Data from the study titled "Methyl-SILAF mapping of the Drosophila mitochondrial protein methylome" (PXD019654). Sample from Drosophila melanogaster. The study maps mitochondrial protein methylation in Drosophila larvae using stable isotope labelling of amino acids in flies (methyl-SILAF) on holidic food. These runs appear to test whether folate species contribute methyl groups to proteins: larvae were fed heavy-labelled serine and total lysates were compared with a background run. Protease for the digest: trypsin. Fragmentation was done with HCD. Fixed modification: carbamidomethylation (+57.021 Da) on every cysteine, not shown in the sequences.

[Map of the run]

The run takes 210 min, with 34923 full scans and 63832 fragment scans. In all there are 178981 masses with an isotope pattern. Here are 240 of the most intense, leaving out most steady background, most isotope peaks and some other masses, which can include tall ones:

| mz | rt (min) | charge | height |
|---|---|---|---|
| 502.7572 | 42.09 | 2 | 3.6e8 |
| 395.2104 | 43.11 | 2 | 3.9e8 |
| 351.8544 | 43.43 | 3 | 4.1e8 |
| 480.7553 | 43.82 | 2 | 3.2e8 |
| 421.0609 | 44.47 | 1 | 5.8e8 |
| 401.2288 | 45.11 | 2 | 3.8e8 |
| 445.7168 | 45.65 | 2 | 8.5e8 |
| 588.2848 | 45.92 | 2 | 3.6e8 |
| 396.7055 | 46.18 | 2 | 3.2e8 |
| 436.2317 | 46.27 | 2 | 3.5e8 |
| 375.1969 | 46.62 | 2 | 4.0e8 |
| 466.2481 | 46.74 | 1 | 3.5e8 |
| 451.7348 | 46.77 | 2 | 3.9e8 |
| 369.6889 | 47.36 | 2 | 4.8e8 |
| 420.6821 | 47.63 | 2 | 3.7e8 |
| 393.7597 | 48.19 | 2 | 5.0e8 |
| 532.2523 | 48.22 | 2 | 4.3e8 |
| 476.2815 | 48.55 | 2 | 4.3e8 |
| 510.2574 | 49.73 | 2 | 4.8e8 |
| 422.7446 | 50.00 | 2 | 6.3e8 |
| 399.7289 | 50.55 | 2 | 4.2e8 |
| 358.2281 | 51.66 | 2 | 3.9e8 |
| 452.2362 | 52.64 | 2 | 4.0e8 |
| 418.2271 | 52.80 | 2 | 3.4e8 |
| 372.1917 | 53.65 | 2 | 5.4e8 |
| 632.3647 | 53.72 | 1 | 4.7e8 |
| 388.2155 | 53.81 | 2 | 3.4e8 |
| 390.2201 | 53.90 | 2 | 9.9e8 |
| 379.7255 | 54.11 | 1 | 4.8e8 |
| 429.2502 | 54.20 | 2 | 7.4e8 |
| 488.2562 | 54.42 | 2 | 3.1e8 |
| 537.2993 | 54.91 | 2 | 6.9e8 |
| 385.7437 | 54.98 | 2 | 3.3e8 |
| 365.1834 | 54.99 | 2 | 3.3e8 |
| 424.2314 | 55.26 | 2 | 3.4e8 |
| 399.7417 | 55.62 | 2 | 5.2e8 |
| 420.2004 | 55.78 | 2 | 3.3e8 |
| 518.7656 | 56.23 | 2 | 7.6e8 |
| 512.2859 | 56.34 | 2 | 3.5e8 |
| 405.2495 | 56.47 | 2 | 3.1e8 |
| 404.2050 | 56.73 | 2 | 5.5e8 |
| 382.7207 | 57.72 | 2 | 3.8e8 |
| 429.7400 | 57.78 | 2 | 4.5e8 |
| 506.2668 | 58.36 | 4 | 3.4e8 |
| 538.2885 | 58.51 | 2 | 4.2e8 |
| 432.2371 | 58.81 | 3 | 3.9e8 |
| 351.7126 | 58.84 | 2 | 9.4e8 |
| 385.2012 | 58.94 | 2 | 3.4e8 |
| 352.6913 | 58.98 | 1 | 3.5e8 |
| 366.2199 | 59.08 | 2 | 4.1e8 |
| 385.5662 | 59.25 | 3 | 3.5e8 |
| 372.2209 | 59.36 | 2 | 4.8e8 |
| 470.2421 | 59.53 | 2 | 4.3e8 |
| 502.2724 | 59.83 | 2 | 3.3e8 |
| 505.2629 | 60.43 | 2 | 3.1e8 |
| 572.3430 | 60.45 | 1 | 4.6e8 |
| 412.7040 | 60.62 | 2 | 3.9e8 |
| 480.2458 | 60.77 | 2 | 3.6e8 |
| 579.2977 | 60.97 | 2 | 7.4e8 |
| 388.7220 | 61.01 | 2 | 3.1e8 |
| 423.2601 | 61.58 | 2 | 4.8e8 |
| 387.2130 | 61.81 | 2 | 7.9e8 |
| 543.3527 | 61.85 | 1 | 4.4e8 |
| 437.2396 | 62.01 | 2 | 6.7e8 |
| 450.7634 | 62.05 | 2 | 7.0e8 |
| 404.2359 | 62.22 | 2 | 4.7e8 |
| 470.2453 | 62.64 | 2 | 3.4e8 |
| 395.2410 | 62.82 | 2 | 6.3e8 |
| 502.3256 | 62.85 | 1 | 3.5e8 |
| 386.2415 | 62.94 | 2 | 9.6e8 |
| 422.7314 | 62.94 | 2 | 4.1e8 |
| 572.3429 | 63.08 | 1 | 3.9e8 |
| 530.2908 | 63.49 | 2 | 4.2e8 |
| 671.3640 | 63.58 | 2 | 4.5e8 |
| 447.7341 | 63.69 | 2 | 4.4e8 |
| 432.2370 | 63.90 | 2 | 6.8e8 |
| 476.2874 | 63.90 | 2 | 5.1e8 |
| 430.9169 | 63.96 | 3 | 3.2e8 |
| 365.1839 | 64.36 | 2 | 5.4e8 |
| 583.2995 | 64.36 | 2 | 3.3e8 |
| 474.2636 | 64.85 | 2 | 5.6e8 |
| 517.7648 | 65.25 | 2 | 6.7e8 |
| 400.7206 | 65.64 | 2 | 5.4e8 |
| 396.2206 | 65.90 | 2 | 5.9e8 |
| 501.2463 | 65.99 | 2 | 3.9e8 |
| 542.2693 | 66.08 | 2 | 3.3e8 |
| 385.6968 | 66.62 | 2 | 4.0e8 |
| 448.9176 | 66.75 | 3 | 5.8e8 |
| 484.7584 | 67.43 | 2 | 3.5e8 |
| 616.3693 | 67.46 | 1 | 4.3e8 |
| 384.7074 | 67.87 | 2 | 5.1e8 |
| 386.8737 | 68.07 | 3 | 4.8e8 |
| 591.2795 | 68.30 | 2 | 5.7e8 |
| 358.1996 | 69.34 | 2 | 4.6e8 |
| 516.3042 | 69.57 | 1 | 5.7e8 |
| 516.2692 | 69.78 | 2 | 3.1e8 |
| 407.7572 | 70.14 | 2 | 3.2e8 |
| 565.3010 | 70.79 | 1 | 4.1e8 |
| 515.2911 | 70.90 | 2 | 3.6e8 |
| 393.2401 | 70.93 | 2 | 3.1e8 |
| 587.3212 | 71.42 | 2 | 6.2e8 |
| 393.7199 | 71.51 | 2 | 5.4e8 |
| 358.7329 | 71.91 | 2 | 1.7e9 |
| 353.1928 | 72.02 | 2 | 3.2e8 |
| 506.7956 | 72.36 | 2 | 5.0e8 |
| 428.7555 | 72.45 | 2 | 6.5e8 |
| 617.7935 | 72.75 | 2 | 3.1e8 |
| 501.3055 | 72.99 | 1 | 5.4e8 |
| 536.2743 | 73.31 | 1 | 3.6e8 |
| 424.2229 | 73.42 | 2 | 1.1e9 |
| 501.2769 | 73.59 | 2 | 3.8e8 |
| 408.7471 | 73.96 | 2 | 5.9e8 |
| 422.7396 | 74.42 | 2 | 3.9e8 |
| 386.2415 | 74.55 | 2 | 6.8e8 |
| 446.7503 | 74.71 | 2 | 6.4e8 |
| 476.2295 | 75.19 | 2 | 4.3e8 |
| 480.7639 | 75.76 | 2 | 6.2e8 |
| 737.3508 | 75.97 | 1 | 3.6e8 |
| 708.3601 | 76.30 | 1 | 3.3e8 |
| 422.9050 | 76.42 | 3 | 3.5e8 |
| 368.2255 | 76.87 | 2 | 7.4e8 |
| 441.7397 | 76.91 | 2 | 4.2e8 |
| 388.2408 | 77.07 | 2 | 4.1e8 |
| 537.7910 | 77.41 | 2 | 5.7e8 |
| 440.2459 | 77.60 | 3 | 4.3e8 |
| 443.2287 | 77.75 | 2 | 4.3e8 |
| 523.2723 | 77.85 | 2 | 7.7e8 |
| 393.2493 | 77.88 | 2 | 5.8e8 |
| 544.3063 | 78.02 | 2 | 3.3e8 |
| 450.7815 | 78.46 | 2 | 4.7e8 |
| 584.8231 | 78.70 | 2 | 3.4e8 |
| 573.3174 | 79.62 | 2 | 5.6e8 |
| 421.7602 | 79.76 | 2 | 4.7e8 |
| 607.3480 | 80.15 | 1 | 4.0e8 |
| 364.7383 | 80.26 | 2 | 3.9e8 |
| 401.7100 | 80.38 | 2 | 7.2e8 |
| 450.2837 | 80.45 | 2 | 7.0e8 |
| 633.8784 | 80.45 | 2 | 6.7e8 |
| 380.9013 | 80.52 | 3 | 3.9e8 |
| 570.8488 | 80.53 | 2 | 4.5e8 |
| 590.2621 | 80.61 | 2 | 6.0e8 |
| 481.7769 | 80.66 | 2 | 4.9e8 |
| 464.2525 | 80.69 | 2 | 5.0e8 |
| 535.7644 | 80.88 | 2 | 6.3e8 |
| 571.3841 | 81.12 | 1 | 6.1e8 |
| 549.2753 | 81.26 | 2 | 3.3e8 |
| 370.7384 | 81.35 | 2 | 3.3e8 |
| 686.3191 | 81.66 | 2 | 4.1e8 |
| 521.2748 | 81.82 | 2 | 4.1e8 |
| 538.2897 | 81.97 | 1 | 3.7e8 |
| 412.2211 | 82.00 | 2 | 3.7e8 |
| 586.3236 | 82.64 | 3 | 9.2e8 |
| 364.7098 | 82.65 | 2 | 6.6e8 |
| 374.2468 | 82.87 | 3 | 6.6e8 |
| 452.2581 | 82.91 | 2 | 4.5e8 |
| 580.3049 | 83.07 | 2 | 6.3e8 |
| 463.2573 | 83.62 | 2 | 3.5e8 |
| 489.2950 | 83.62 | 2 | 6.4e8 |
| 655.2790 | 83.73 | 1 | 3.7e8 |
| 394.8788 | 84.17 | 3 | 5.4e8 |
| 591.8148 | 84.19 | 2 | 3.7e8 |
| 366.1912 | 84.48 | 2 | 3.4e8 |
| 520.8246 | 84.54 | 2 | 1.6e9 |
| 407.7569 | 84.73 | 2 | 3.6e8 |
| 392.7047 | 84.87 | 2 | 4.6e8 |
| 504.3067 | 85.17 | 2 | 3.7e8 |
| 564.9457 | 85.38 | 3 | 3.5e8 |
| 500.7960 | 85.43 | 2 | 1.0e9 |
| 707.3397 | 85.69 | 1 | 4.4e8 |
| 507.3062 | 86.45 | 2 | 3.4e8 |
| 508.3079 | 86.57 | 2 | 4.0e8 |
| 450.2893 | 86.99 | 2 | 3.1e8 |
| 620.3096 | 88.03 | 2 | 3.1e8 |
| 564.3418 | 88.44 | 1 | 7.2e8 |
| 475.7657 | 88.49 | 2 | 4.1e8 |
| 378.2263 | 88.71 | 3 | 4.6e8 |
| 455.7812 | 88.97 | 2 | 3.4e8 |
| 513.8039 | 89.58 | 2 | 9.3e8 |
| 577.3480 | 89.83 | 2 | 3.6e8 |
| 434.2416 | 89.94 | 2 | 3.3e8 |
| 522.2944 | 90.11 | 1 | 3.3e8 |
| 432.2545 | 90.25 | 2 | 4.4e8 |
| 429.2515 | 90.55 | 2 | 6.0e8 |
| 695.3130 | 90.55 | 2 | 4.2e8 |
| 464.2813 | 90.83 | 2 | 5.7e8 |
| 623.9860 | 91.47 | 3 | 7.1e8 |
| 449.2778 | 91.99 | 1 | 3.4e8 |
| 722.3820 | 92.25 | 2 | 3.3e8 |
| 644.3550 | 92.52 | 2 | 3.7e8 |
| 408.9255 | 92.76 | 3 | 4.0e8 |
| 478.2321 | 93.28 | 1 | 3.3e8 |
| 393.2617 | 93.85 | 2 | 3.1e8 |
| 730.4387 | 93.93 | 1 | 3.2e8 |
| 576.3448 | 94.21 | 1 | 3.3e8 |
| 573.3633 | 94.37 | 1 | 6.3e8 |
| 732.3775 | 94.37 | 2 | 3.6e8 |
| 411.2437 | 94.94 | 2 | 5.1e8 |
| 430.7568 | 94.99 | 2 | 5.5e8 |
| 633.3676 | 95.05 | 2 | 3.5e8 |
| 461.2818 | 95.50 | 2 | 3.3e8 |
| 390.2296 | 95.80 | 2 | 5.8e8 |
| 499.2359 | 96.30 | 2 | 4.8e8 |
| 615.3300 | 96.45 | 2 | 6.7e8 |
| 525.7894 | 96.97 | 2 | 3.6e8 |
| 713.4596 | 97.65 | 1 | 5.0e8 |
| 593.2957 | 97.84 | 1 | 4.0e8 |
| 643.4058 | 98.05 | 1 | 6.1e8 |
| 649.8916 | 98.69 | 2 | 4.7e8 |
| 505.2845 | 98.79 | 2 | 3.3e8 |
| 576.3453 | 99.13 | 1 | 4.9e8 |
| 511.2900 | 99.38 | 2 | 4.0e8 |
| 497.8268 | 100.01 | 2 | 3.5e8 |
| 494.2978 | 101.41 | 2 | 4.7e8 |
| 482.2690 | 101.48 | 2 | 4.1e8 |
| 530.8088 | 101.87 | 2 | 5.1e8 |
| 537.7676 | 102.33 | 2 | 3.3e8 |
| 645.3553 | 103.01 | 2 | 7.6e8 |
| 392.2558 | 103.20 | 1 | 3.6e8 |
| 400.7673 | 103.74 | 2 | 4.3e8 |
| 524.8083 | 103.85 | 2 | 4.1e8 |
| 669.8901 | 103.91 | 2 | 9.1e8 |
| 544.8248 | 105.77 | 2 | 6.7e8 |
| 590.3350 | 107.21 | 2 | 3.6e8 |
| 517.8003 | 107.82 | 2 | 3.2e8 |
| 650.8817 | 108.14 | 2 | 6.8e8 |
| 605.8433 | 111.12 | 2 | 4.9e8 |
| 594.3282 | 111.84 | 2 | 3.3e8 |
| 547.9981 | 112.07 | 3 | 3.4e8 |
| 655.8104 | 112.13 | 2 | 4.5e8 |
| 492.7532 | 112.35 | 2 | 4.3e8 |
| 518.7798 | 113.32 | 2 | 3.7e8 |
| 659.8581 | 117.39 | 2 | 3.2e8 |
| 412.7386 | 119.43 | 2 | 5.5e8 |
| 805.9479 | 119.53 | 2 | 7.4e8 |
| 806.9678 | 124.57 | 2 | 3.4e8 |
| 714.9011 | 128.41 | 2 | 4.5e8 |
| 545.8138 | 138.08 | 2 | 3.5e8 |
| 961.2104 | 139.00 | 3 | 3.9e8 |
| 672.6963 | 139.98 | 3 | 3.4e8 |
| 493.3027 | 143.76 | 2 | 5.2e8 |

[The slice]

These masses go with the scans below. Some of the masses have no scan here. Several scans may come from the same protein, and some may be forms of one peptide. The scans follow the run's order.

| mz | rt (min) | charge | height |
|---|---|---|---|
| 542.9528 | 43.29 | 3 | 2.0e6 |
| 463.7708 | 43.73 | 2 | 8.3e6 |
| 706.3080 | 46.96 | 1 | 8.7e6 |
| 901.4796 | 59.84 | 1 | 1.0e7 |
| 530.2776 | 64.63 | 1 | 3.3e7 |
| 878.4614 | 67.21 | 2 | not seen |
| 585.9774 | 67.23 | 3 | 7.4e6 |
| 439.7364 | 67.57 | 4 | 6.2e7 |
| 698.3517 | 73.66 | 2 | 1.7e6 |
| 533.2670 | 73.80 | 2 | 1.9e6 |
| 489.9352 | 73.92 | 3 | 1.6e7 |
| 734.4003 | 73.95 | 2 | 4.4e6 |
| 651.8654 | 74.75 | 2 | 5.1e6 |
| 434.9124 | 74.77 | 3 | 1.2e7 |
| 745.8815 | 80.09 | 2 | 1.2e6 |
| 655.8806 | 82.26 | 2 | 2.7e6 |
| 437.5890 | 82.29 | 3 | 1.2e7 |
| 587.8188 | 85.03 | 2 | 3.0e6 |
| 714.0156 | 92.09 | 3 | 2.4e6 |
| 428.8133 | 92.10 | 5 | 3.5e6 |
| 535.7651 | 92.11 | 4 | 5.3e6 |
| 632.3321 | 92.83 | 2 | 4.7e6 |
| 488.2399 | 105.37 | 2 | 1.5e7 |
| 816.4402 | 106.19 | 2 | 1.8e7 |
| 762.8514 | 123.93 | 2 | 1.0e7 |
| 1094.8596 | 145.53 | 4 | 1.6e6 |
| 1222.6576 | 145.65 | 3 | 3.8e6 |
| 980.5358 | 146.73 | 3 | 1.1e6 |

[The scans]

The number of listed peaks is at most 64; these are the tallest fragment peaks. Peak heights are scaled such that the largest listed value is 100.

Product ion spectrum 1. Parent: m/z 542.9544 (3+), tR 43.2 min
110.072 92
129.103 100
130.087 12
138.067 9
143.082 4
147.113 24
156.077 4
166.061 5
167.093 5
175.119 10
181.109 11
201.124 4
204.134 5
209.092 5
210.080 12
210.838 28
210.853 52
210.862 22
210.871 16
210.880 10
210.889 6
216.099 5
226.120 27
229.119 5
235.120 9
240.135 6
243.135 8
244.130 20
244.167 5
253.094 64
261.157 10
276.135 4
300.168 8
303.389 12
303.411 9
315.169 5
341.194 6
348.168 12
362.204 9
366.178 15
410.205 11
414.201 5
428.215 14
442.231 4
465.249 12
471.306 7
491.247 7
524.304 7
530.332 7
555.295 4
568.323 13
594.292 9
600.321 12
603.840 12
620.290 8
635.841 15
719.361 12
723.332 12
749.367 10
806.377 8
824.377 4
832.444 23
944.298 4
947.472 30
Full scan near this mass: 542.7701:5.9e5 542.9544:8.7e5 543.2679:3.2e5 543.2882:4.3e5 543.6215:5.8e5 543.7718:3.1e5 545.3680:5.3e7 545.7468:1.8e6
What each peak is: nothing assigned
Leading candidate: unknown

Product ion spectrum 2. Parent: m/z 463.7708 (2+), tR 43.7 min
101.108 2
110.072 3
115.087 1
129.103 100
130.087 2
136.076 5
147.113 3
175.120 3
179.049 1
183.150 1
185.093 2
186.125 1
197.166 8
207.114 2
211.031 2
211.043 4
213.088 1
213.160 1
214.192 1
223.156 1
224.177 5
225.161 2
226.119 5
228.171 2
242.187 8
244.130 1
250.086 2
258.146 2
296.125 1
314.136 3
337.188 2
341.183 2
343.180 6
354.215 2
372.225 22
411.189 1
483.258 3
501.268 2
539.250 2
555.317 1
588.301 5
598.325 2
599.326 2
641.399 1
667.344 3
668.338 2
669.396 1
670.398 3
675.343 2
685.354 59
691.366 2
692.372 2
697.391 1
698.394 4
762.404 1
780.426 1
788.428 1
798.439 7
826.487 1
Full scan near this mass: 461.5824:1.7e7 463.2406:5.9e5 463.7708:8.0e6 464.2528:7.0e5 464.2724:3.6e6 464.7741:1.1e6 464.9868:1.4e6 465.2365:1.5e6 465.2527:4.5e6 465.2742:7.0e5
What each peak is: 147.113 -> y(1) +K; 372.225 -> y(3) +PQ; 501.268 -> y(4) +E; 588.301 -> y(5) +S; 685.354 -> y(6) +P; 343.180 -> y(6)(2+); 798.439 -> y(7) +L; 242.187 -> b(2) +KL; 555.317 -> b(5) +PSE; 780.426 -> b(7) +PQ; 129.103 -> y(1)-H2O; 130.087 -> y(1)-NH3; 258.146 -> y(2)-NH3; 354.215 -> y(3)-H2O; 483.258 -> y(4)-H2O; 667.344 -> y(6)-H2O; 224.177 -> b(2)-H2O; 225.161 -> b(2)-NH3; 101.108 -> a(1); 214.192 -> a(2); 185.093 -> int. PS; 226.119 -> int. PQ; 296.125 -> int. PSE-H2O; 314.136 -> int. PSE; 411.189 -> int. PSEP; 539.250 -> int. PSEPQ
Leading candidate: KLPSEPQK
Estimated confidence: very strong
From: Uncharacterized protein, isoform C (BcDNA:RE30346, Q9VCD9)

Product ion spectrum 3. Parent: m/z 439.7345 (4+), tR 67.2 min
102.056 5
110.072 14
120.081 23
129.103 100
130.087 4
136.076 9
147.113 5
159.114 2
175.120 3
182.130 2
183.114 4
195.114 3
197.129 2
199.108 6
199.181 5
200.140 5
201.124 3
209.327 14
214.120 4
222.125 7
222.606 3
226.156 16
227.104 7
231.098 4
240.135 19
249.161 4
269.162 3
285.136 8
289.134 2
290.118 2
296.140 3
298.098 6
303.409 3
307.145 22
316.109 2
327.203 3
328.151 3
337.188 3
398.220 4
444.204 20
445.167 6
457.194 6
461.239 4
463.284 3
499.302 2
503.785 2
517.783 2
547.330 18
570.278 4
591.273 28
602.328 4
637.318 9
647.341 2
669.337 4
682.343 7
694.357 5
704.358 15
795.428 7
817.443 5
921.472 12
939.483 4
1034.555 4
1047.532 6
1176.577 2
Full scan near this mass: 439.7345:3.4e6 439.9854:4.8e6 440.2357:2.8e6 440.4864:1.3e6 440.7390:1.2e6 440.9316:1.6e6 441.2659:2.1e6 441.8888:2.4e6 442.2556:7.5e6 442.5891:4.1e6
What each peak is: 147.113 -> y(1) +K; 307.145 -> y(2) +C; 444.204 -> y(3) +H; 222.606 -> y(3)(2+); 591.273 -> y(4) +F; 296.140 -> y(4)(2+); 704.358 -> y(5) +I; 817.443 -> y(6) +I; 1047.532 -> y(8) +TE; 1176.577 -> y(9) +E; 637.318 -> y(10)(2+) +P; 939.483 -> b(8); 129.103 -> y(1)-H2O; 130.087 -> y(1)-NH3; 289.134 -> y(2)-H2O; 290.118 -> y(2)-NH3; 240.135 -> b(2)-H2O; 337.188 -> b(3)-H2O; 921.472 -> b(8)-H2O; 461.239 -> b(8)-H2O(2+); 1034.555 -> b(9)-H2O; 517.783 -> b(9)-H2O(2+); 102.056 -> a(1); 327.203 -> a(3); 199.108 -> int. PE-CO; 226.156 -> int. KP; 227.104 -> int. PE; 231.098 -> int. ET; 285.136 -> int. FH; 298.098 -> int. HC; 328.151 -> int. PET; 398.220 -> int. IFH; 445.167 -> int. FHC; 457.194 -> int. PETE; 570.278 -> int. PETEI; 682.343 -> int. PKPETE; 110.072 -> Imm-H; 120.081 -> Imm-F
Leading candidate: EKPKPETEIIFHCK
Estimated confidence: very strong
From: Uncharacterized protein, isoform C (BcDNA:RE30346, Q9VCD9)

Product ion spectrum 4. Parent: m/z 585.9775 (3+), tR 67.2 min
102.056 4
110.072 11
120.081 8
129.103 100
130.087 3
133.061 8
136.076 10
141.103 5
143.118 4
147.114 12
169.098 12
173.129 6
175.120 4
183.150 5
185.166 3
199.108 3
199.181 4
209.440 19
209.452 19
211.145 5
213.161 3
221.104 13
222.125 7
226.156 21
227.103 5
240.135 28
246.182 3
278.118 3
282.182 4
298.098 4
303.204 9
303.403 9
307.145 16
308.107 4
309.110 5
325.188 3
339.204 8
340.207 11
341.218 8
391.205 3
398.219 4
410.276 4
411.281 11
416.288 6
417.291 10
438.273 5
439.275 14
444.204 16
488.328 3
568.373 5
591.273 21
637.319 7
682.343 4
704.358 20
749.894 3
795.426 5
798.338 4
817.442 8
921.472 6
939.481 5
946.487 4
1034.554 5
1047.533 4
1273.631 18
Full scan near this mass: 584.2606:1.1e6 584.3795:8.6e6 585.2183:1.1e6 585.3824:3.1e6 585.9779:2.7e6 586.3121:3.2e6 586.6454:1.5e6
The same neutral mass as scan 3, at another charge and at about the same time. Shared peaks include scan 3's y(1), y(2), y(3), y(4), y(5), y(6), y(8) and y(10)(2+).
What each peak is: 147.114 -> y(1) +K; 307.145 -> y(2) +C; 444.204 -> y(3) +H; 591.273 -> y(4) +F; 704.358 -> y(5) +I; 817.442 -> y(6) +I; 946.487 -> y(7) +E; 1047.533 -> y(8) +T; 1273.631 -> y(10) +PE; 637.319 -> y(10)(2+); 749.894 -> y(12)(2+) +PK; 939.481 -> b(8); 129.103 -> y(1)-H2O; 130.087 -> y(1)-NH3; 240.135 -> b(2)-H2O; 169.098 -> b(3)-H2O(2+); 921.472 -> b(8)-H2O; 1034.554 -> b(9)-H2O; 102.056 -> a(1); 398.219 -> int. IFH; 682.343 -> int. PKPETE; 110.072 -> Imm-H; 120.081 -> Imm-F
Leading candidate: EKPKPETEIIFHCK
Estimated confidence: very strong
From: Uncharacterized protein, isoform C (BcDNA:RE30346, Q9VCD9)

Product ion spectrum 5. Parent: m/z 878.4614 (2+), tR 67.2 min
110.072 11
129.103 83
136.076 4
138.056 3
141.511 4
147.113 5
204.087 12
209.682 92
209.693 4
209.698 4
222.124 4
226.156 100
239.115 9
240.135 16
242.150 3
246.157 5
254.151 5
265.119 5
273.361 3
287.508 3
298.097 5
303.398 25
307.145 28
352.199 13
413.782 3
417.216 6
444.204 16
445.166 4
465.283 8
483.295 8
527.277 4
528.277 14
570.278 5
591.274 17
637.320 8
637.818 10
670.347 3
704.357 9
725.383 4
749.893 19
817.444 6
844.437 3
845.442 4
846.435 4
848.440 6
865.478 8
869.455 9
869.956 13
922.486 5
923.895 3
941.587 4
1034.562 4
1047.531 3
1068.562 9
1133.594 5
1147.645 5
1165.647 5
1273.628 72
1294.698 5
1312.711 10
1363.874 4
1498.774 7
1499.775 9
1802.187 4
The same neutral mass as scan 3, at another charge and at about the same time. Recurring here: scan 3's y(1), y(2), y(3), y(4), y(5), y(6), y(8) and y(10)(2+).
What each peak is: 147.113 -> y(1) +K; 307.145 -> y(2) +C; 444.204 -> y(3) +H; 591.274 -> y(4) +F; 704.357 -> y(5) +I; 817.444 -> y(6) +I; 1047.531 -> y(8) +TE; 1273.628 -> y(10) +PE; 637.320 -> y(10)(2+); 1498.774 -> y(12) +PK; 749.893 -> y(12)(2+); 483.295 -> b(4); 1165.647 -> b(10); 1312.711 -> b(11) +F; 129.103 -> y(1)-H2O; 240.135 -> b(2)-H2O; 465.283 -> b(4)-H2O; 1034.562 -> b(9)-H2O; 1147.645 -> b(10)-H2O; 1294.698 -> b(11)-H2O; 869.455 -> prec-H2O(2+); 869.956 -> prec-NH3(2+); 445.166 -> int. FHC; 570.278 -> int. PETEI; 110.072 -> Imm-H; 637.818 -> y(10)(2+) iso1; 1499.775 -> y(12) iso1
Leading candidate: EKPKPETEIIFHCK
Estimated confidence: very strong
From: Uncharacterized protein, isoform C (BcDNA:RE30346, Q9VCD9)

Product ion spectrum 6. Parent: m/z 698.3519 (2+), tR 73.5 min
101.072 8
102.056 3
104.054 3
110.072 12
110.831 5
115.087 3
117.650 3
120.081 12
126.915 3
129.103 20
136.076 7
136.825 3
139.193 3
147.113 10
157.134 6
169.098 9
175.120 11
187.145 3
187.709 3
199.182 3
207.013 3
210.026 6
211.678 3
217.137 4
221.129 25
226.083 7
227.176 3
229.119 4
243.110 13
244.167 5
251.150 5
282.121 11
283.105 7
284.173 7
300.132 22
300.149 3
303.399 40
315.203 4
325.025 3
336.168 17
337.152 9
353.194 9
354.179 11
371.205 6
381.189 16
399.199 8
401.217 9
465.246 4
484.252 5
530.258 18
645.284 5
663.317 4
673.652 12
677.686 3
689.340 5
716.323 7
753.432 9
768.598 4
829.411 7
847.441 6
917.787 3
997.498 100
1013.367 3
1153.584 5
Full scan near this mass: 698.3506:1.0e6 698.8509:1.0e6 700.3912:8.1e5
What each peak is: 175.120 -> y(1) +R; 401.217 -> y(3) +PE; 530.258 -> y(4) +E; 645.284 -> y(5) +D; 716.323 -> y(6) +A; 829.411 -> y(7) +L; 997.498 -> y(9) +PA; 1153.584 -> y(11) +GV; 243.110 -> b(2) +QN; 300.132 -> b(3) +G; 399.199 -> b(4) +V; 226.083 -> b(2)-NH3; 282.121 -> b(3)-H2O; 283.105 -> b(3)-NH3; 381.189 -> b(4)-H2O; 101.072 -> a(1); 371.205 -> a(4); 689.340 -> prec-H2O(2+); 169.098 -> int. PA; 102.056 -> Imm-E
Leading candidate: QNGVPALADEPER
Estimated confidence: very strong
From: Large ribosomal subunit protein bL28m (mRpL28, Q9VMX0)

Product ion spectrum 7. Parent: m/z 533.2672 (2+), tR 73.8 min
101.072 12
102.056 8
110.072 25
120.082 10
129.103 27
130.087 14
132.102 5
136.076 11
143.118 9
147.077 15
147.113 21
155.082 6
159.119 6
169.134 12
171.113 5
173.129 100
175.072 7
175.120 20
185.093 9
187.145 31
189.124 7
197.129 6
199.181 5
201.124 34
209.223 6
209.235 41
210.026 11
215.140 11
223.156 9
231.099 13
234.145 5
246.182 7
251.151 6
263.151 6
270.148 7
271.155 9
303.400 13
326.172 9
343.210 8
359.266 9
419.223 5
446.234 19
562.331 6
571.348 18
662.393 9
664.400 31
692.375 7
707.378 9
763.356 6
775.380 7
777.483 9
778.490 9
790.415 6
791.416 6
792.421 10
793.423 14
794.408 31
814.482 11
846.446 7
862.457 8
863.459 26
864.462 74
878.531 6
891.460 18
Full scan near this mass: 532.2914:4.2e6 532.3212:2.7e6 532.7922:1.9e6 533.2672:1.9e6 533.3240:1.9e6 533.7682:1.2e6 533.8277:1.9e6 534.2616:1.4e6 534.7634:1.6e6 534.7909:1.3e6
What each peak is: 147.113 -> y(1) +K; 234.145 -> y(2) +S; 707.378 -> y(6); 794.408 -> y(7) +S; 891.460 -> y(8) +P; 446.234 -> y(8)(2+); 175.072 -> b(2) +SS; 129.103 -> y(1)-H2O; 130.087 -> y(1)-NH3; 147.077 -> a(2)
Leading candidate: SSPSSSWLSK
Estimated confidence: strong
From: Large ribosomal subunit protein bL28m (mRpL28, Q9VMX0)

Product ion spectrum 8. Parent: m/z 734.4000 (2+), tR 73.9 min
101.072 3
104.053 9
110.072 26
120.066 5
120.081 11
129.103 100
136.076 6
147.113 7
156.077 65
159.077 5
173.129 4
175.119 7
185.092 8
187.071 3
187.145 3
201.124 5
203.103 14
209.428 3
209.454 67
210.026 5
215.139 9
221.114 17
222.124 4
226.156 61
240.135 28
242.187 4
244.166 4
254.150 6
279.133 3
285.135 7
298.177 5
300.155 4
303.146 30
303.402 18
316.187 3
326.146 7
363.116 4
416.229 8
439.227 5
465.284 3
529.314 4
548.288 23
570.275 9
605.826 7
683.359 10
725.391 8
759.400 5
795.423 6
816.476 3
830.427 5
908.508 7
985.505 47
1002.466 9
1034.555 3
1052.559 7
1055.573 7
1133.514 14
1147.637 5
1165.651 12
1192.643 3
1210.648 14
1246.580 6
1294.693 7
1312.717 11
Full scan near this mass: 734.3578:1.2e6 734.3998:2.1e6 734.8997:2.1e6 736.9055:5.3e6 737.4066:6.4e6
Relative to scan 5, the neutral mass is about 288.12 Da lighter. The peaks in common include scan 5's b(10) and b(11). Shifted by that mass: that scan's y(3) to 156.077 (y(1) here), y(4) to 303.146 (y(2) here), y(5) to 416.229 (y(3) here), y(6) to 529.314 (y(4) here), y(8) to 759.400 (y(6) here).
What each peak is: 156.077 -> y(1) +H; 303.146 -> y(2) +F; 416.229 -> y(3) +I; 529.314 -> y(4) +I; 759.400 -> y(6) +TE; 985.505 -> y(8) +PE; 1210.648 -> y(10) +PK; 605.826 -> y(10)(2+); 1052.559 -> b(9); 1165.651 -> b(10) +I; 1312.717 -> b(11) +F; 285.135 -> y(2)-H2O; 548.288 -> y(9)-H2O(2+); 1192.643 -> y(10)-H2O; 240.135 -> b(2)-H2O; 465.284 -> b(4)-H2O; 1034.555 -> b(9)-H2O; 1147.637 -> b(10)-H2O; 1294.693 -> b(11)-H2O; 725.391 -> prec-H2O(2+); 570.275 -> int. PETEI; 683.359 -> int. PETEII; 110.072 -> Imm-H; 120.081 -> Imm-F
Leading candidate: EKPKPETEIIFH
Estimated confidence: very strong
From: Uncharacterized protein, isoform C (BcDNA:RE30346, Q9VCD9)

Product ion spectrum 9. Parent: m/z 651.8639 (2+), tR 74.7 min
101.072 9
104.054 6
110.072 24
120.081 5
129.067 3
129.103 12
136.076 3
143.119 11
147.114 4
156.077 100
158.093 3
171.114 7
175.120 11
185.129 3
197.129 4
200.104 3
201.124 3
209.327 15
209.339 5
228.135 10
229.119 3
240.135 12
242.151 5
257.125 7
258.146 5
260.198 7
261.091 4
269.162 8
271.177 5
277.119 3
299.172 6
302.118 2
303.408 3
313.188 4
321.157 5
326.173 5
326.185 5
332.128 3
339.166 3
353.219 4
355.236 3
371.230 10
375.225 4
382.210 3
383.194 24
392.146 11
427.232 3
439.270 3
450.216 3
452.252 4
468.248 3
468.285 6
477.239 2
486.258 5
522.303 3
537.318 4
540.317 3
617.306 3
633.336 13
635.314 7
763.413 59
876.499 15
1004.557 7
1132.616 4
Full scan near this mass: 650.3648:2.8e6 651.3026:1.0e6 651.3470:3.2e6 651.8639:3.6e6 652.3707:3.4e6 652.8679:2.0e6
What each peak is: 147.114 -> y(1) +K; 537.318 -> y(4) +AYR; 763.413 -> y(6) +PE; 382.210 -> y(6)(2+); 876.499 -> y(7) +L; 1004.557 -> y(8) +Q; 1132.616 -> y(10) +GA; 171.114 -> b(2) +GL; 228.135 -> b(3) +G; 299.172 -> b(4) +A; 427.232 -> b(5) +Q; 540.317 -> b(6) +L; 129.103 -> y(1)-H2O; 522.303 -> b(6)-H2O; 143.119 -> a(2); 271.177 -> a(4); 242.151 -> int. LGA; 257.125 -> int. GAQ; 313.188 -> int. AQL; 468.248 -> int. QLPE; 617.306 -> int. PEAYR; 101.072 -> Imm-Q; 136.076 -> Imm-Y
Leading candidate: GLGAQLPEAYRK
Estimated confidence: very strong
From: Large ribosomal subunit protein bL28m (mRpL28, Q9VMX0)

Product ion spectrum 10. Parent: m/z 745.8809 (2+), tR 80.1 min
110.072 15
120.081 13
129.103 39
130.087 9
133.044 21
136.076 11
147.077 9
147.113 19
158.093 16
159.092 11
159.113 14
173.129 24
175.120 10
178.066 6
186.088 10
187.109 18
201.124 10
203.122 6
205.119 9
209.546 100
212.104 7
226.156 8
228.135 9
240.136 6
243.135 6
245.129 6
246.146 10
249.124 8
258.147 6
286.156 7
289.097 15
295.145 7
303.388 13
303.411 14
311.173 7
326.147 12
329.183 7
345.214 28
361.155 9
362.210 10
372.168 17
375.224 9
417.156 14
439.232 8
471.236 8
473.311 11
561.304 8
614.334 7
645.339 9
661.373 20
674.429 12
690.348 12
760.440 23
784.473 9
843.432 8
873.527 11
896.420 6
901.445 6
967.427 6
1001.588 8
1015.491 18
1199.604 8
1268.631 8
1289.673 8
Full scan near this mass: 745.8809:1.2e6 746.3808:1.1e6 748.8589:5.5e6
What each peak is: 205.119 -> y(2) +VS; 226.156 -> b(2) +KP; 561.304 -> b(5) +FST; 690.348 -> b(6) +E; 901.445 -> b(8) +PN; 1015.491 -> b(9) +N; 1199.604 -> b(11) +LA; 187.109 -> y(2)-H2O; 1268.631 -> b(12)-H2O; 120.081 -> Imm-F
Leading candidate: KPFSTEPNNLASVS
Estimated confidence: strong
From: Large ribosomal subunit protein eL28 (RpL28, Q9VZS5)

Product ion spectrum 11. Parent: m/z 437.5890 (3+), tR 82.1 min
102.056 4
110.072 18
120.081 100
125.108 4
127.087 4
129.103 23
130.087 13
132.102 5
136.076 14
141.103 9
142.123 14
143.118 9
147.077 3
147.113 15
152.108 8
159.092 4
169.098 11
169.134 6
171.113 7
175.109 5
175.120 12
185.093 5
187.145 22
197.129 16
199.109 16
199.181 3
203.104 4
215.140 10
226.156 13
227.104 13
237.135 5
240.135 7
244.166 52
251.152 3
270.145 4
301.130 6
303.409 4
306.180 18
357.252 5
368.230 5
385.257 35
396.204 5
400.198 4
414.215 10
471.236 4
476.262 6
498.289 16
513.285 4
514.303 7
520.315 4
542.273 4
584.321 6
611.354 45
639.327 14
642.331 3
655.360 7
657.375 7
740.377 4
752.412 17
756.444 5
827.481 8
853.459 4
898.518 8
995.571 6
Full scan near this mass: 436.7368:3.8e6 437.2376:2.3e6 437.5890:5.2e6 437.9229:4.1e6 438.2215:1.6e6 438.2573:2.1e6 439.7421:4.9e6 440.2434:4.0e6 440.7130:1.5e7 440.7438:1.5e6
What each peak is: 147.113 -> y(1) +K; 244.166 -> y(2) +P; 357.252 -> y(3) +I; 520.315 -> y(4) +Y; 657.375 -> y(5) +H; 756.444 -> y(6) +V; 827.481 -> y(7) +A; 898.518 -> y(8) +A; 995.571 -> y(9) +P; 498.289 -> y(9)(2+); 215.140 -> b(2) +LT; 129.103 -> y(1)-H2O; 130.087 -> y(1)-NH3; 226.156 -> y(2)-H2O; 197.129 -> b(2)-H2O; 187.145 -> a(2); 240.135 -> int. PAA; 270.145 -> int. TPA; 400.198 -> int. VHY; 414.215 -> int. HYI; 471.236 -> int. AVHY; 476.262 -> int. PAAVH; 513.285 -> int. VHYI; 639.327 -> int. PAAVHY; 110.072 -> Imm-H; 136.076 -> Imm-Y
Leading candidate: LTTPAAVHYIPK
Estimated confidence: very strong
From: Large ribosomal subunit protein bL28m (mRpL28, Q9VMX0)

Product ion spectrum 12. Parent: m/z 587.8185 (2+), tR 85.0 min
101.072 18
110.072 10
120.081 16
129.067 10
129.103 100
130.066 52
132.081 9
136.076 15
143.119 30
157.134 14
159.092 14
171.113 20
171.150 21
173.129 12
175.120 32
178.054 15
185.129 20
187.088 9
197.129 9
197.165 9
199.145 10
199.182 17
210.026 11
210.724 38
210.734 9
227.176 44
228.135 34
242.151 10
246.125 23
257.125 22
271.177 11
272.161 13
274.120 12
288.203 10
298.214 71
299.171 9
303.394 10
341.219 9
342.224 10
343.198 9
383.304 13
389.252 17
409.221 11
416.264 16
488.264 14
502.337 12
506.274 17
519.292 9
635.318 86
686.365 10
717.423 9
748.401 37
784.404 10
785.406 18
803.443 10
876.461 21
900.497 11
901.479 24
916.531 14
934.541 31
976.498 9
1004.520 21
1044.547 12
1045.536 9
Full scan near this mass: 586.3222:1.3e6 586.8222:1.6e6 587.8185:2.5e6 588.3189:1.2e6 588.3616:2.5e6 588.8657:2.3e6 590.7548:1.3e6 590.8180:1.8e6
Compared with scan 9, the neutral mass is about 128.09 Da lighter. Shared peaks include that scan's b(2), b(3) and b(4). Moved by the same mass: scan 9's y(4) to 409.221 (y(3) here), y(6) to 635.318 (y(5) here), y(7) to 748.401 (y(6) here), y(8) to 876.461 (y(7) here), y(10) to 1004.520 (y(9) here).
What each peak is: 175.120 -> y(1) +R; 409.221 -> y(3) +AY; 635.318 -> y(5) +PE; 748.401 -> y(6) +L; 876.461 -> y(7) +Q; 1004.520 -> y(9) +GA; 171.113 -> b(2) +GL; 228.135 -> b(3) +G; 299.171 -> b(4) +A; 143.119 -> a(2); 271.177 -> a(4); 242.151 -> int. LGA; 257.125 -> int. GAQ; 101.072 -> Imm-Q; 136.076 -> Imm-Y
Leading candidate: GLGAQLPEAYR
Estimated confidence: very strong
From: Large ribosomal subunit protein bL28m (mRpL28, Q9VMX0)

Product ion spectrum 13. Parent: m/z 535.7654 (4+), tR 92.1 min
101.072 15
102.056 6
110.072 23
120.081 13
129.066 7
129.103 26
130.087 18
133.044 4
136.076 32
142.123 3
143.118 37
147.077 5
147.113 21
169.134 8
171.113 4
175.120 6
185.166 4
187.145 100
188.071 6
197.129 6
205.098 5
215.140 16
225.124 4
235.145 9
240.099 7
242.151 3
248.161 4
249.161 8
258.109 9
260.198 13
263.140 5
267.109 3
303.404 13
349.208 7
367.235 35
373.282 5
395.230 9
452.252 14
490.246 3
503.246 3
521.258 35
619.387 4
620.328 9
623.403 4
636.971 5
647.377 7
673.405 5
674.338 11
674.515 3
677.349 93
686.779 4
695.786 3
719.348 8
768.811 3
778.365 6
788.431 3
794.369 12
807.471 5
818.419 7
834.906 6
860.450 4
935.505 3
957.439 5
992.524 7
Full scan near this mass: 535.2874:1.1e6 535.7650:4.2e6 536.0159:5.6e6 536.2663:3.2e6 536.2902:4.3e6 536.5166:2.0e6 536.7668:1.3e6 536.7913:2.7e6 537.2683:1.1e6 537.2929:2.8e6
What each peak is: 147.113 -> y(1) +K; 260.198 -> y(2) +L; 373.282 -> y(3) +L; 187.145 -> y(3)(2+); 673.405 -> y(5) +HY; 788.431 -> y(6) +D; 935.505 -> y(7) +F; 992.524 -> y(8) +G; 778.365 -> y(12)(2+); 834.906 -> y(13)(2+) +I; 215.140 -> b(2) +TL; 129.103 -> y(1)-H2O; 130.087 -> y(1)-NH3; 197.129 -> b(2)-H2O; 101.072 -> Imm-Q; 102.056 -> Imm-E; 110.072 -> Imm-H; 120.081 -> Imm-F; 133.044 -> Imm-C(cam); 136.076 -> Imm-Y
Leading candidate: TLEQIHECHGFDHYLLK
Estimated confidence: very strong
From: Large ribosomal subunit protein bL28m (mRpL28, Q9VMX0)

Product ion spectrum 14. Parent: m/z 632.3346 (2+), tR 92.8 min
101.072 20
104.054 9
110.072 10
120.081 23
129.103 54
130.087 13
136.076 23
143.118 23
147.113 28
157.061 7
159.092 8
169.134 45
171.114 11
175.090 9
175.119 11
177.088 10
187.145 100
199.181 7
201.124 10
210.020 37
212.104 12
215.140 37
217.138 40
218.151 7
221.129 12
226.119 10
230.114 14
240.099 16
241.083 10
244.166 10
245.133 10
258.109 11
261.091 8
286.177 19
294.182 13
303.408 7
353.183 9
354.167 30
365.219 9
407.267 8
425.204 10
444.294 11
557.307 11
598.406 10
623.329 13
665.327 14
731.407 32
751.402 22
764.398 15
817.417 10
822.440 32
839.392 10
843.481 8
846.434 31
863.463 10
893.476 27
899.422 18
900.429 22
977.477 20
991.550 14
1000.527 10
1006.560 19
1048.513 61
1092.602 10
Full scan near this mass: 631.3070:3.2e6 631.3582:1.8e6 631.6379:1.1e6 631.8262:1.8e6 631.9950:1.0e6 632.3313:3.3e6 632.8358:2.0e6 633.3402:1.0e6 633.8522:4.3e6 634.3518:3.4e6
What each peak is: 147.113 -> y(1) +K; 294.182 -> y(2) +F; 407.267 -> y(3) +L; 751.402 -> y(6) +SEQ; 822.440 -> y(7) +A; 893.476 -> y(8) +A; 1006.560 -> y(9) +L; 258.109 -> b(2) +QE; 129.103 -> y(1)-H2O; 130.087 -> y(1)-NH3; 240.099 -> b(2)-H2O; 241.083 -> b(2)-NH3; 353.183 -> b(3)-H2O; 354.167 -> b(3)-NH3; 425.204 -> b(4)-NH3; 839.392 -> b(8)-H2O; 101.072 -> a(1); 230.114 -> a(2); 623.329 -> prec-H2O(2+); 120.081 -> Imm-F
Leading candidate: QELAASEQLFK
Estimated confidence: very strong
From: Uncharacterized protein, isoform C (BcDNA:RE30346, Q9VCD9)

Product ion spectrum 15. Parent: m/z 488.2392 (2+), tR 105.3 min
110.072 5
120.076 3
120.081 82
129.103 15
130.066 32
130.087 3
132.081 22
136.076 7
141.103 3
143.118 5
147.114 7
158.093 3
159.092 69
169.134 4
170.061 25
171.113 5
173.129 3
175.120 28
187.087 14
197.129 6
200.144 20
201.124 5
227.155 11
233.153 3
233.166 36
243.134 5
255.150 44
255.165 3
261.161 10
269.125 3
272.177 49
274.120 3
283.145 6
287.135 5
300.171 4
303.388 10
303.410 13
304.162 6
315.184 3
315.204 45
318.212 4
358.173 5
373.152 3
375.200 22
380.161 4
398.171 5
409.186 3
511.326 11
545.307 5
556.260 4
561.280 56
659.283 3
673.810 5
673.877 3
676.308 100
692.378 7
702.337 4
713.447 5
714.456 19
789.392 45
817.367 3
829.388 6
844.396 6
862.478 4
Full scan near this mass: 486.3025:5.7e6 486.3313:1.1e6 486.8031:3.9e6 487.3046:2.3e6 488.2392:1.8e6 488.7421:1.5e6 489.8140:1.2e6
What each peak is: 175.120 -> y(1) +R; 304.162 -> y(2) +E; 375.200 -> y(3) +A; 561.280 -> y(4) +W; 676.308 -> y(5) +D; 789.392 -> y(6) +L; 300.171 -> b(2) +WL; 158.093 -> y(1)-NH3; 287.135 -> y(2)-NH3; 358.173 -> y(3)-NH3; 659.283 -> y(5)-NH3; 272.177 -> a(2); 373.152 -> int. DWA; 159.092 -> Imm-W
Leading candidate: WLDWAER
Estimated confidence: very strong
From: Uncharacterized protein, isoform C (BcDNA:RE30346, Q9VCD9)

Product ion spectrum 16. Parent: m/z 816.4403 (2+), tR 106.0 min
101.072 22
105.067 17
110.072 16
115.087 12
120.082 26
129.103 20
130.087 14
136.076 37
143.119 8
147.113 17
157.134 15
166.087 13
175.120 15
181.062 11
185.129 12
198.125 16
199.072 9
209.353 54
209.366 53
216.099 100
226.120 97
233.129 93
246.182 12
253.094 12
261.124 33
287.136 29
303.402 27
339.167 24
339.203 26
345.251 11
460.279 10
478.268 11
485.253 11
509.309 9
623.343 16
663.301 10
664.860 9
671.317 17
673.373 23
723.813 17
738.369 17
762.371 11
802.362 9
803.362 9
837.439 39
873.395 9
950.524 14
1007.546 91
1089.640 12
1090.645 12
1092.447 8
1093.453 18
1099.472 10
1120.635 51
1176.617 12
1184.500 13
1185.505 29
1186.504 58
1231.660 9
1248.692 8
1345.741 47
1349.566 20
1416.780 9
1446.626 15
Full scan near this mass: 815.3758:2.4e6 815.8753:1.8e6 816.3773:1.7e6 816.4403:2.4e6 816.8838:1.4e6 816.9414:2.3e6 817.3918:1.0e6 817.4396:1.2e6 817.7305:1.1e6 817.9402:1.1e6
What each peak is: 147.113 -> y(1) +K; 246.182 -> y(2) +V; 345.251 -> y(3) +V; 460.279 -> y(4) +D; 623.343 -> y(5) +Y; 738.369 -> y(6) +D; 837.439 -> y(7) +V; 950.524 -> y(8) +I; 1007.546 -> y(9) +G; 1120.635 -> y(10) +I; 1248.692 -> y(11) +Q; 1345.741 -> y(12) +P; 673.373 -> y(12)(2+); 1416.780 -> y(13) +A; 216.099 -> b(2) +SQ; 287.136 -> b(3) +A; 129.103 -> y(1)-H2O; 130.087 -> y(1)-NH3; 1231.660 -> y(11)-NH3; 664.860 -> y(12)-NH3(2+); 199.072 -> b(2)-NH3; 339.203 -> int. PQI; 509.309 -> int. PQIGI; 101.072 -> Imm-Q; 136.076 -> Imm-Y
Leading candidate: SQAPQIGIVDYDVVK
Estimated confidence: very strong
From: Uncharacterized protein, isoform C (BcDNA:RE30346, Q9VCD9)

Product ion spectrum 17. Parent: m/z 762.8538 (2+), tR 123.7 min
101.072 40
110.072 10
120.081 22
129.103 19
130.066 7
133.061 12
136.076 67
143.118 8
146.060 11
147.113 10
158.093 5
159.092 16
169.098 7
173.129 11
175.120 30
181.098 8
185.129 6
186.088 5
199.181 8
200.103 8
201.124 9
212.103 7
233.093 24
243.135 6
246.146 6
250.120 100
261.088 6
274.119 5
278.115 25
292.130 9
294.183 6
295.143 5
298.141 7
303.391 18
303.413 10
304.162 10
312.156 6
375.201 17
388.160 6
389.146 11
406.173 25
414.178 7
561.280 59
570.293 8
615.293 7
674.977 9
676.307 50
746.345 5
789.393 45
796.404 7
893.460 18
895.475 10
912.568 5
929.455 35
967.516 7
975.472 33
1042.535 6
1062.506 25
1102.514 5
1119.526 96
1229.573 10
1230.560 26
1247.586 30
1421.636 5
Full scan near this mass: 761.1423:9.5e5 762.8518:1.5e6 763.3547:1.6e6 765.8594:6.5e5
Against scan 15, the neutral mass is about 549.23 Da heavier. Recurring here: scan 15's y(1), y(2), y(3), y(4), y(5) and y(6).
What each peak is: 175.120 -> y(1) +R; 304.162 -> y(2) +E; 375.201 -> y(3) +A; 561.280 -> y(4) +W; 676.307 -> y(5) +D; 789.393 -> y(6) +L; 975.472 -> y(7) +W; 1062.506 -> y(8) +S; 1119.526 -> y(9) +G; 1247.586 -> y(10) +Q; 278.115 -> b(2) +NY; 406.173 -> b(3) +Q; 158.093 -> y(1)-NH3; 1229.573 -> y(10)-H2O; 1230.560 -> y(10)-NH3; 615.293 -> y(10)-H2O(2+); 261.088 -> b(2)-NH3; 388.160 -> b(3)-H2O; 389.146 -> b(3)-NH3; 250.120 -> a(2); 186.088 -> int. QG; 274.119 -> int. SW; 292.130 -> int. YQ; 101.072 -> Imm-Q; 136.076 -> Imm-Y; 159.092 -> Imm-W
Leading candidate: NYQGSWLDWAER
Estimated confidence: very strong
From: Uncharacterized protein, isoform C (BcDNA:RE30346, Q9VCD9)

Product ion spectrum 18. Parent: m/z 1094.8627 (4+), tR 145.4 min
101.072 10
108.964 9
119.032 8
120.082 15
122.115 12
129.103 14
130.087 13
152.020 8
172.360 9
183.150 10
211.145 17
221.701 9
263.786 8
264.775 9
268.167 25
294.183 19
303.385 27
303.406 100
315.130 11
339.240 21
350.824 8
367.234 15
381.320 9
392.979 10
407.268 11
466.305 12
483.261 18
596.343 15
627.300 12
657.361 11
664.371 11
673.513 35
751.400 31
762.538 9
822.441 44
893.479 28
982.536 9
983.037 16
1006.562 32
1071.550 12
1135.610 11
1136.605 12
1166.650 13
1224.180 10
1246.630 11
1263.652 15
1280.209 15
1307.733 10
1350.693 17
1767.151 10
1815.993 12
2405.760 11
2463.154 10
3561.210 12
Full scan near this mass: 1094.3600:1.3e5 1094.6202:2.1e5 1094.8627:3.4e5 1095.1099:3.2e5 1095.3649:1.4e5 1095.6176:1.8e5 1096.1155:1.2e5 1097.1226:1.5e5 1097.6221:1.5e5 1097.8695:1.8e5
What each peak is: 294.183 -> y(2) +FK; 407.268 -> y(3) +L; 268.167 -> y(4)(2+) +Q; 664.371 -> y(5) +E; 751.400 -> y(6) +S; 822.441 -> y(7) +A; 893.479 -> y(8) +A; 1006.562 -> y(9) +L; 1135.610 -> y(10) +E; 1263.652 -> y(11) +Q; 1350.693 -> y(12) +S; 1815.993 -> y(17); 1307.733 -> b(11); 982.536 -> b(17)(2+); 1166.650 -> b(21)(2+); 1280.209 -> b(23)(2+) +NI; 129.103 -> y(1)-H2O; 130.087 -> y(1)-NH3; 1246.630 -> y(11)-NH3; 367.234 -> int. PLGV; 466.305 -> int. PLGVV; 483.261 -> int. PASIN; 596.343 -> int. PASINI; 101.072 -> Imm-Q; 120.082 -> Imm-F; 983.037 -> b(17)(2+) iso1; 1136.605 -> y(10) iso1
Leading candidate: LLIDVREPEELKETGQIPASINIPLGVVSQELAASEQLFK via the M+2 peak
Estimated confidence: strong
From: Uncharacterized protein, isoform C (BcDNA:RE30346, Q9VCD9)

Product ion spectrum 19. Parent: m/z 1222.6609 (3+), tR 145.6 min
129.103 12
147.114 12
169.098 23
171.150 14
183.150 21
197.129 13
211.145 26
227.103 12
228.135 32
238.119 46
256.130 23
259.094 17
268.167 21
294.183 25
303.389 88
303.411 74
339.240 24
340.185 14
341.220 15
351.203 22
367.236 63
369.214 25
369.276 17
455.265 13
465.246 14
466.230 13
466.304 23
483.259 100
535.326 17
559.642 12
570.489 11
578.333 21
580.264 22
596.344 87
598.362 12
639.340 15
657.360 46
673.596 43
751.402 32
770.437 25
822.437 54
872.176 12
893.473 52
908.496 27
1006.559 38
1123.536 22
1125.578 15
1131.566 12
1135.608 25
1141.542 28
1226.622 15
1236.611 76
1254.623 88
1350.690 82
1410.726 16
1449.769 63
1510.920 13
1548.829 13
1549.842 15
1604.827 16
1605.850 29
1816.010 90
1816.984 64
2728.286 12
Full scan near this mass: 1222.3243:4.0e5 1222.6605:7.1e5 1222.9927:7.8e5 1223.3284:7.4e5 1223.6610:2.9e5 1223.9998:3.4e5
What each peak is: 147.114 -> y(1) +K; 294.183 -> y(2) +F; 535.326 -> y(4) +QL; 268.167 -> y(4)(2+); 751.402 -> y(6) +SE; 822.437 -> y(7) +A; 893.473 -> y(8) +A; 1006.559 -> y(9) +L; 1135.608 -> y(10) +E; 1350.690 -> y(12) +SQ; 1449.769 -> y(13) +V; 1548.829 -> y(14) +V; 1605.850 -> y(15) +G; 1816.010 -> y(17) +PL; 908.496 -> y(17)(2+); 227.103 -> b(2) +EP; 1141.542 -> b(10); 1254.623 -> b(11) +I; 129.103 -> y(1)-H2O; 580.264 -> b(5)-H2O; 1123.536 -> b(10)-H2O; 1236.611 -> b(11)-H2O; 1604.827 -> b(15)-H2O; 1226.622 -> a(11); 169.098 -> int. PA; 183.150 -> int. IP-CO; 211.145 -> int. IP; 228.135 -> int. IN; 238.119 -> int. PAS-H2O; 256.130 -> int. PAS; 259.094 -> int. EE; 341.220 -> int. INI; 367.236 -> int. PLGV; 369.214 -> int. IPAS; 466.304 -> int. PLGVV; 483.259 -> int. PASIN; 596.344 -> int. PASINI; 1549.842 -> y(14) iso1
Leading candidate: EPEELKETGQIPASINIPLGVVSQELAASEQLFK via the M+1 peak
Estimated confidence: strong
From: Uncharacterized protein, isoform C (BcDNA:RE30346, Q9VCD9)

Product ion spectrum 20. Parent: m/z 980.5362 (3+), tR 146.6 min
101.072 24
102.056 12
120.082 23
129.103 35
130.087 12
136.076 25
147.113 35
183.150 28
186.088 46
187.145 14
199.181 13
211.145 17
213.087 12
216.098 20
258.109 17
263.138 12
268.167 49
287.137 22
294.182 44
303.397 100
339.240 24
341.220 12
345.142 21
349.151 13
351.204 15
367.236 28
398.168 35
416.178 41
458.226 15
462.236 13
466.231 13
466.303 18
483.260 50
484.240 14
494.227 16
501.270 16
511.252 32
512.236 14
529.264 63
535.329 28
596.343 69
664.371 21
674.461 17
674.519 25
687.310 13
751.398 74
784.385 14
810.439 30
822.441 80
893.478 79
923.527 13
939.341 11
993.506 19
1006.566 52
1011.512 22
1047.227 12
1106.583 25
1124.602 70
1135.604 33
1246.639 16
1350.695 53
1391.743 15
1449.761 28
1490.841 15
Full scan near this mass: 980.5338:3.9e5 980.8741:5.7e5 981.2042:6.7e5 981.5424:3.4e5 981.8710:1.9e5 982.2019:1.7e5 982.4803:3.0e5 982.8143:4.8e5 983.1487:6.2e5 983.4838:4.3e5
Relative to scan 14, the neutral mass is about 1675.93 Da heavier. Shared peaks include scan 14's y(1), y(2), y(6), y(7), y(8) and y(9).
What each peak is: 147.113 -> y(1) +K; 294.182 -> y(2) +F; 535.329 -> y(4) +QL; 268.167 -> y(4)(2+); 664.371 -> y(5) +E; 751.398 -> y(6) +S; 822.441 -> y(7) +A; 893.478 -> y(8) +A; 1006.566 -> y(9) +L; 1135.604 -> y(10) +E; 1350.695 -> y(12) +SQ; 1449.761 -> y(13) +V; 416.178 -> b(4); 529.264 -> b(5) +I; 784.385 -> b(8) +PAS; 1011.512 -> b(10) +IN; 1124.602 -> b(11) +I; 1391.743 -> b(14) +PLG; 1490.841 -> b(15) +V; 129.103 -> y(1)-H2O; 130.087 -> y(1)-NH3; 1246.639 -> y(11)-NH3; 213.087 -> b(2)-H2O; 398.168 -> b(4)-H2O; 511.252 -> b(5)-H2O; 512.236 -> b(5)-NH3; 993.506 -> b(10)-H2O; 1106.583 -> b(11)-H2O; 102.056 -> a(1); 501.270 -> a(5); 183.150 -> int. IP-CO; 186.088 -> int. GQ; 211.145 -> int. IP; 216.098 -> int. SQ; 258.109 -> int. QE; 287.137 -> int. TGQ; 341.220 -> int. INI; 345.142 -> int. SQE; 367.236 -> int. PLGV; 458.226 -> int. SQEL; 466.303 -> int. PLGVV; 483.260 -> int. PASIN; 596.343 -> int. PASINI; 101.072 -> Imm-Q; 120.082 -> Imm-F
Leading candidate: ETGQIPASINIPLGVVSQELAASEQLFK
Estimated confidence: very strong
From: Uncharacterized protein, isoform C (BcDNA:RE30346, Q9VCD9)

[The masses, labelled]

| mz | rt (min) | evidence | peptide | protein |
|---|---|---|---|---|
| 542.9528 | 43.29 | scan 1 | unlabelled | - |
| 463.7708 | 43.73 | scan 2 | KLPSEPQK | Uncharacterized protein, isoform C (Q9VCD9) |
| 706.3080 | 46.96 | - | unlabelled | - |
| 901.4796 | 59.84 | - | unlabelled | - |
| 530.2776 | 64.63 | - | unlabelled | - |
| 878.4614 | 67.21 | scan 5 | EKPKPETEIIFHCK | Uncharacterized protein, isoform C (Q9VCD9) |
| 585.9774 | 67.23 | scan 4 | EKPKPETEIIFHCK | Uncharacterized protein, isoform C (Q9VCD9) |
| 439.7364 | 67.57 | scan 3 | EKPKPETEIIFHCK | Uncharacterized protein, isoform C (Q9VCD9) |
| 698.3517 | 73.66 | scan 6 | QNGVPALADEPER | mRpL28 |
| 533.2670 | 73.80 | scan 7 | SSPSSSWLSK | mRpL28 |
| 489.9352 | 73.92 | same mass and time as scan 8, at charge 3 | EKPKPETEIIFH | Uncharacterized protein, isoform C (Q9VCD9) |
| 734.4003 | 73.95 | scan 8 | EKPKPETEIIFH | Uncharacterized protein, isoform C (Q9VCD9) |
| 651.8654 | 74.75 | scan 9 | GLGAQLPEAYRK | mRpL28 |
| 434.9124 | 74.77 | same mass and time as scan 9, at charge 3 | GLGAQLPEAYRK | mRpL28 |
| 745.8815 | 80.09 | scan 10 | KPFSTEPNNLASVS | RpL28 |
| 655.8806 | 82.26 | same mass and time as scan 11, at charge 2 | LTTPAAVHYIPK | mRpL28 |
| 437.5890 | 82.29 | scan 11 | LTTPAAVHYIPK | mRpL28 |
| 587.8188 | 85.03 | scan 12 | GLGAQLPEAYR | mRpL28 |
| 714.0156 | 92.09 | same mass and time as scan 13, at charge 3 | TLEQIHECHGFDHYLLK | mRpL28 |
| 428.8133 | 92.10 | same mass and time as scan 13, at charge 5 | TLEQIHECHGFDHYLLK | mRpL28 |
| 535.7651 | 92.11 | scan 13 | TLEQIHECHGFDHYLLK | mRpL28 |
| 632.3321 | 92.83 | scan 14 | QELAASEQLFK | Uncharacterized protein, isoform C (Q9VCD9) |
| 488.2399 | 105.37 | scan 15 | WLDWAER | Uncharacterized protein, isoform C (Q9VCD9) |
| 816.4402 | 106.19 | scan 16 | SQAPQIGIVDYDVVK | Uncharacterized protein, isoform C (Q9VCD9) |
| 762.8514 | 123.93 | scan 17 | NYQGSWLDWAER | Uncharacterized protein, isoform C (Q9VCD9) |
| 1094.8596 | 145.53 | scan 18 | LLIDVREPEELKETGQIPASINIPLGVVSQELAASEQLFK via the M+2 peak | Uncharacterized protein, isoform C (Q9VCD9) |
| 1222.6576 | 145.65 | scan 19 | EPEELKETGQIPASINIPLGVVSQELAASEQLFK via the M+1 peak | Uncharacterized protein, isoform C (Q9VCD9) |
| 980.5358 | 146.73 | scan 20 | ETGQIPASINIPLGVVSQELAASEQLFK | Uncharacterized protein, isoform C (Q9VCD9) |

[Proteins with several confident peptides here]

- Scans 2, 3, 4, 5, 8, 14, 15, 16, 17, 18, 19 and 20: 10 peptides of Uncharacterized protein, isoform C (BcDNA:RE30346, Q9VCD9). These scans cover residues 35-97, 103-116 and 138-149 of its 154 residues.
- Scans 6, 7, 9, 11, 12 and 13: 6 peptides of Large ribosomal subunit protein bL28m (mRpL28, Q9VMX0). These scans cover residues 24-35, 42-53, 136-152, 175-187 and 284-293 of its 302 residues.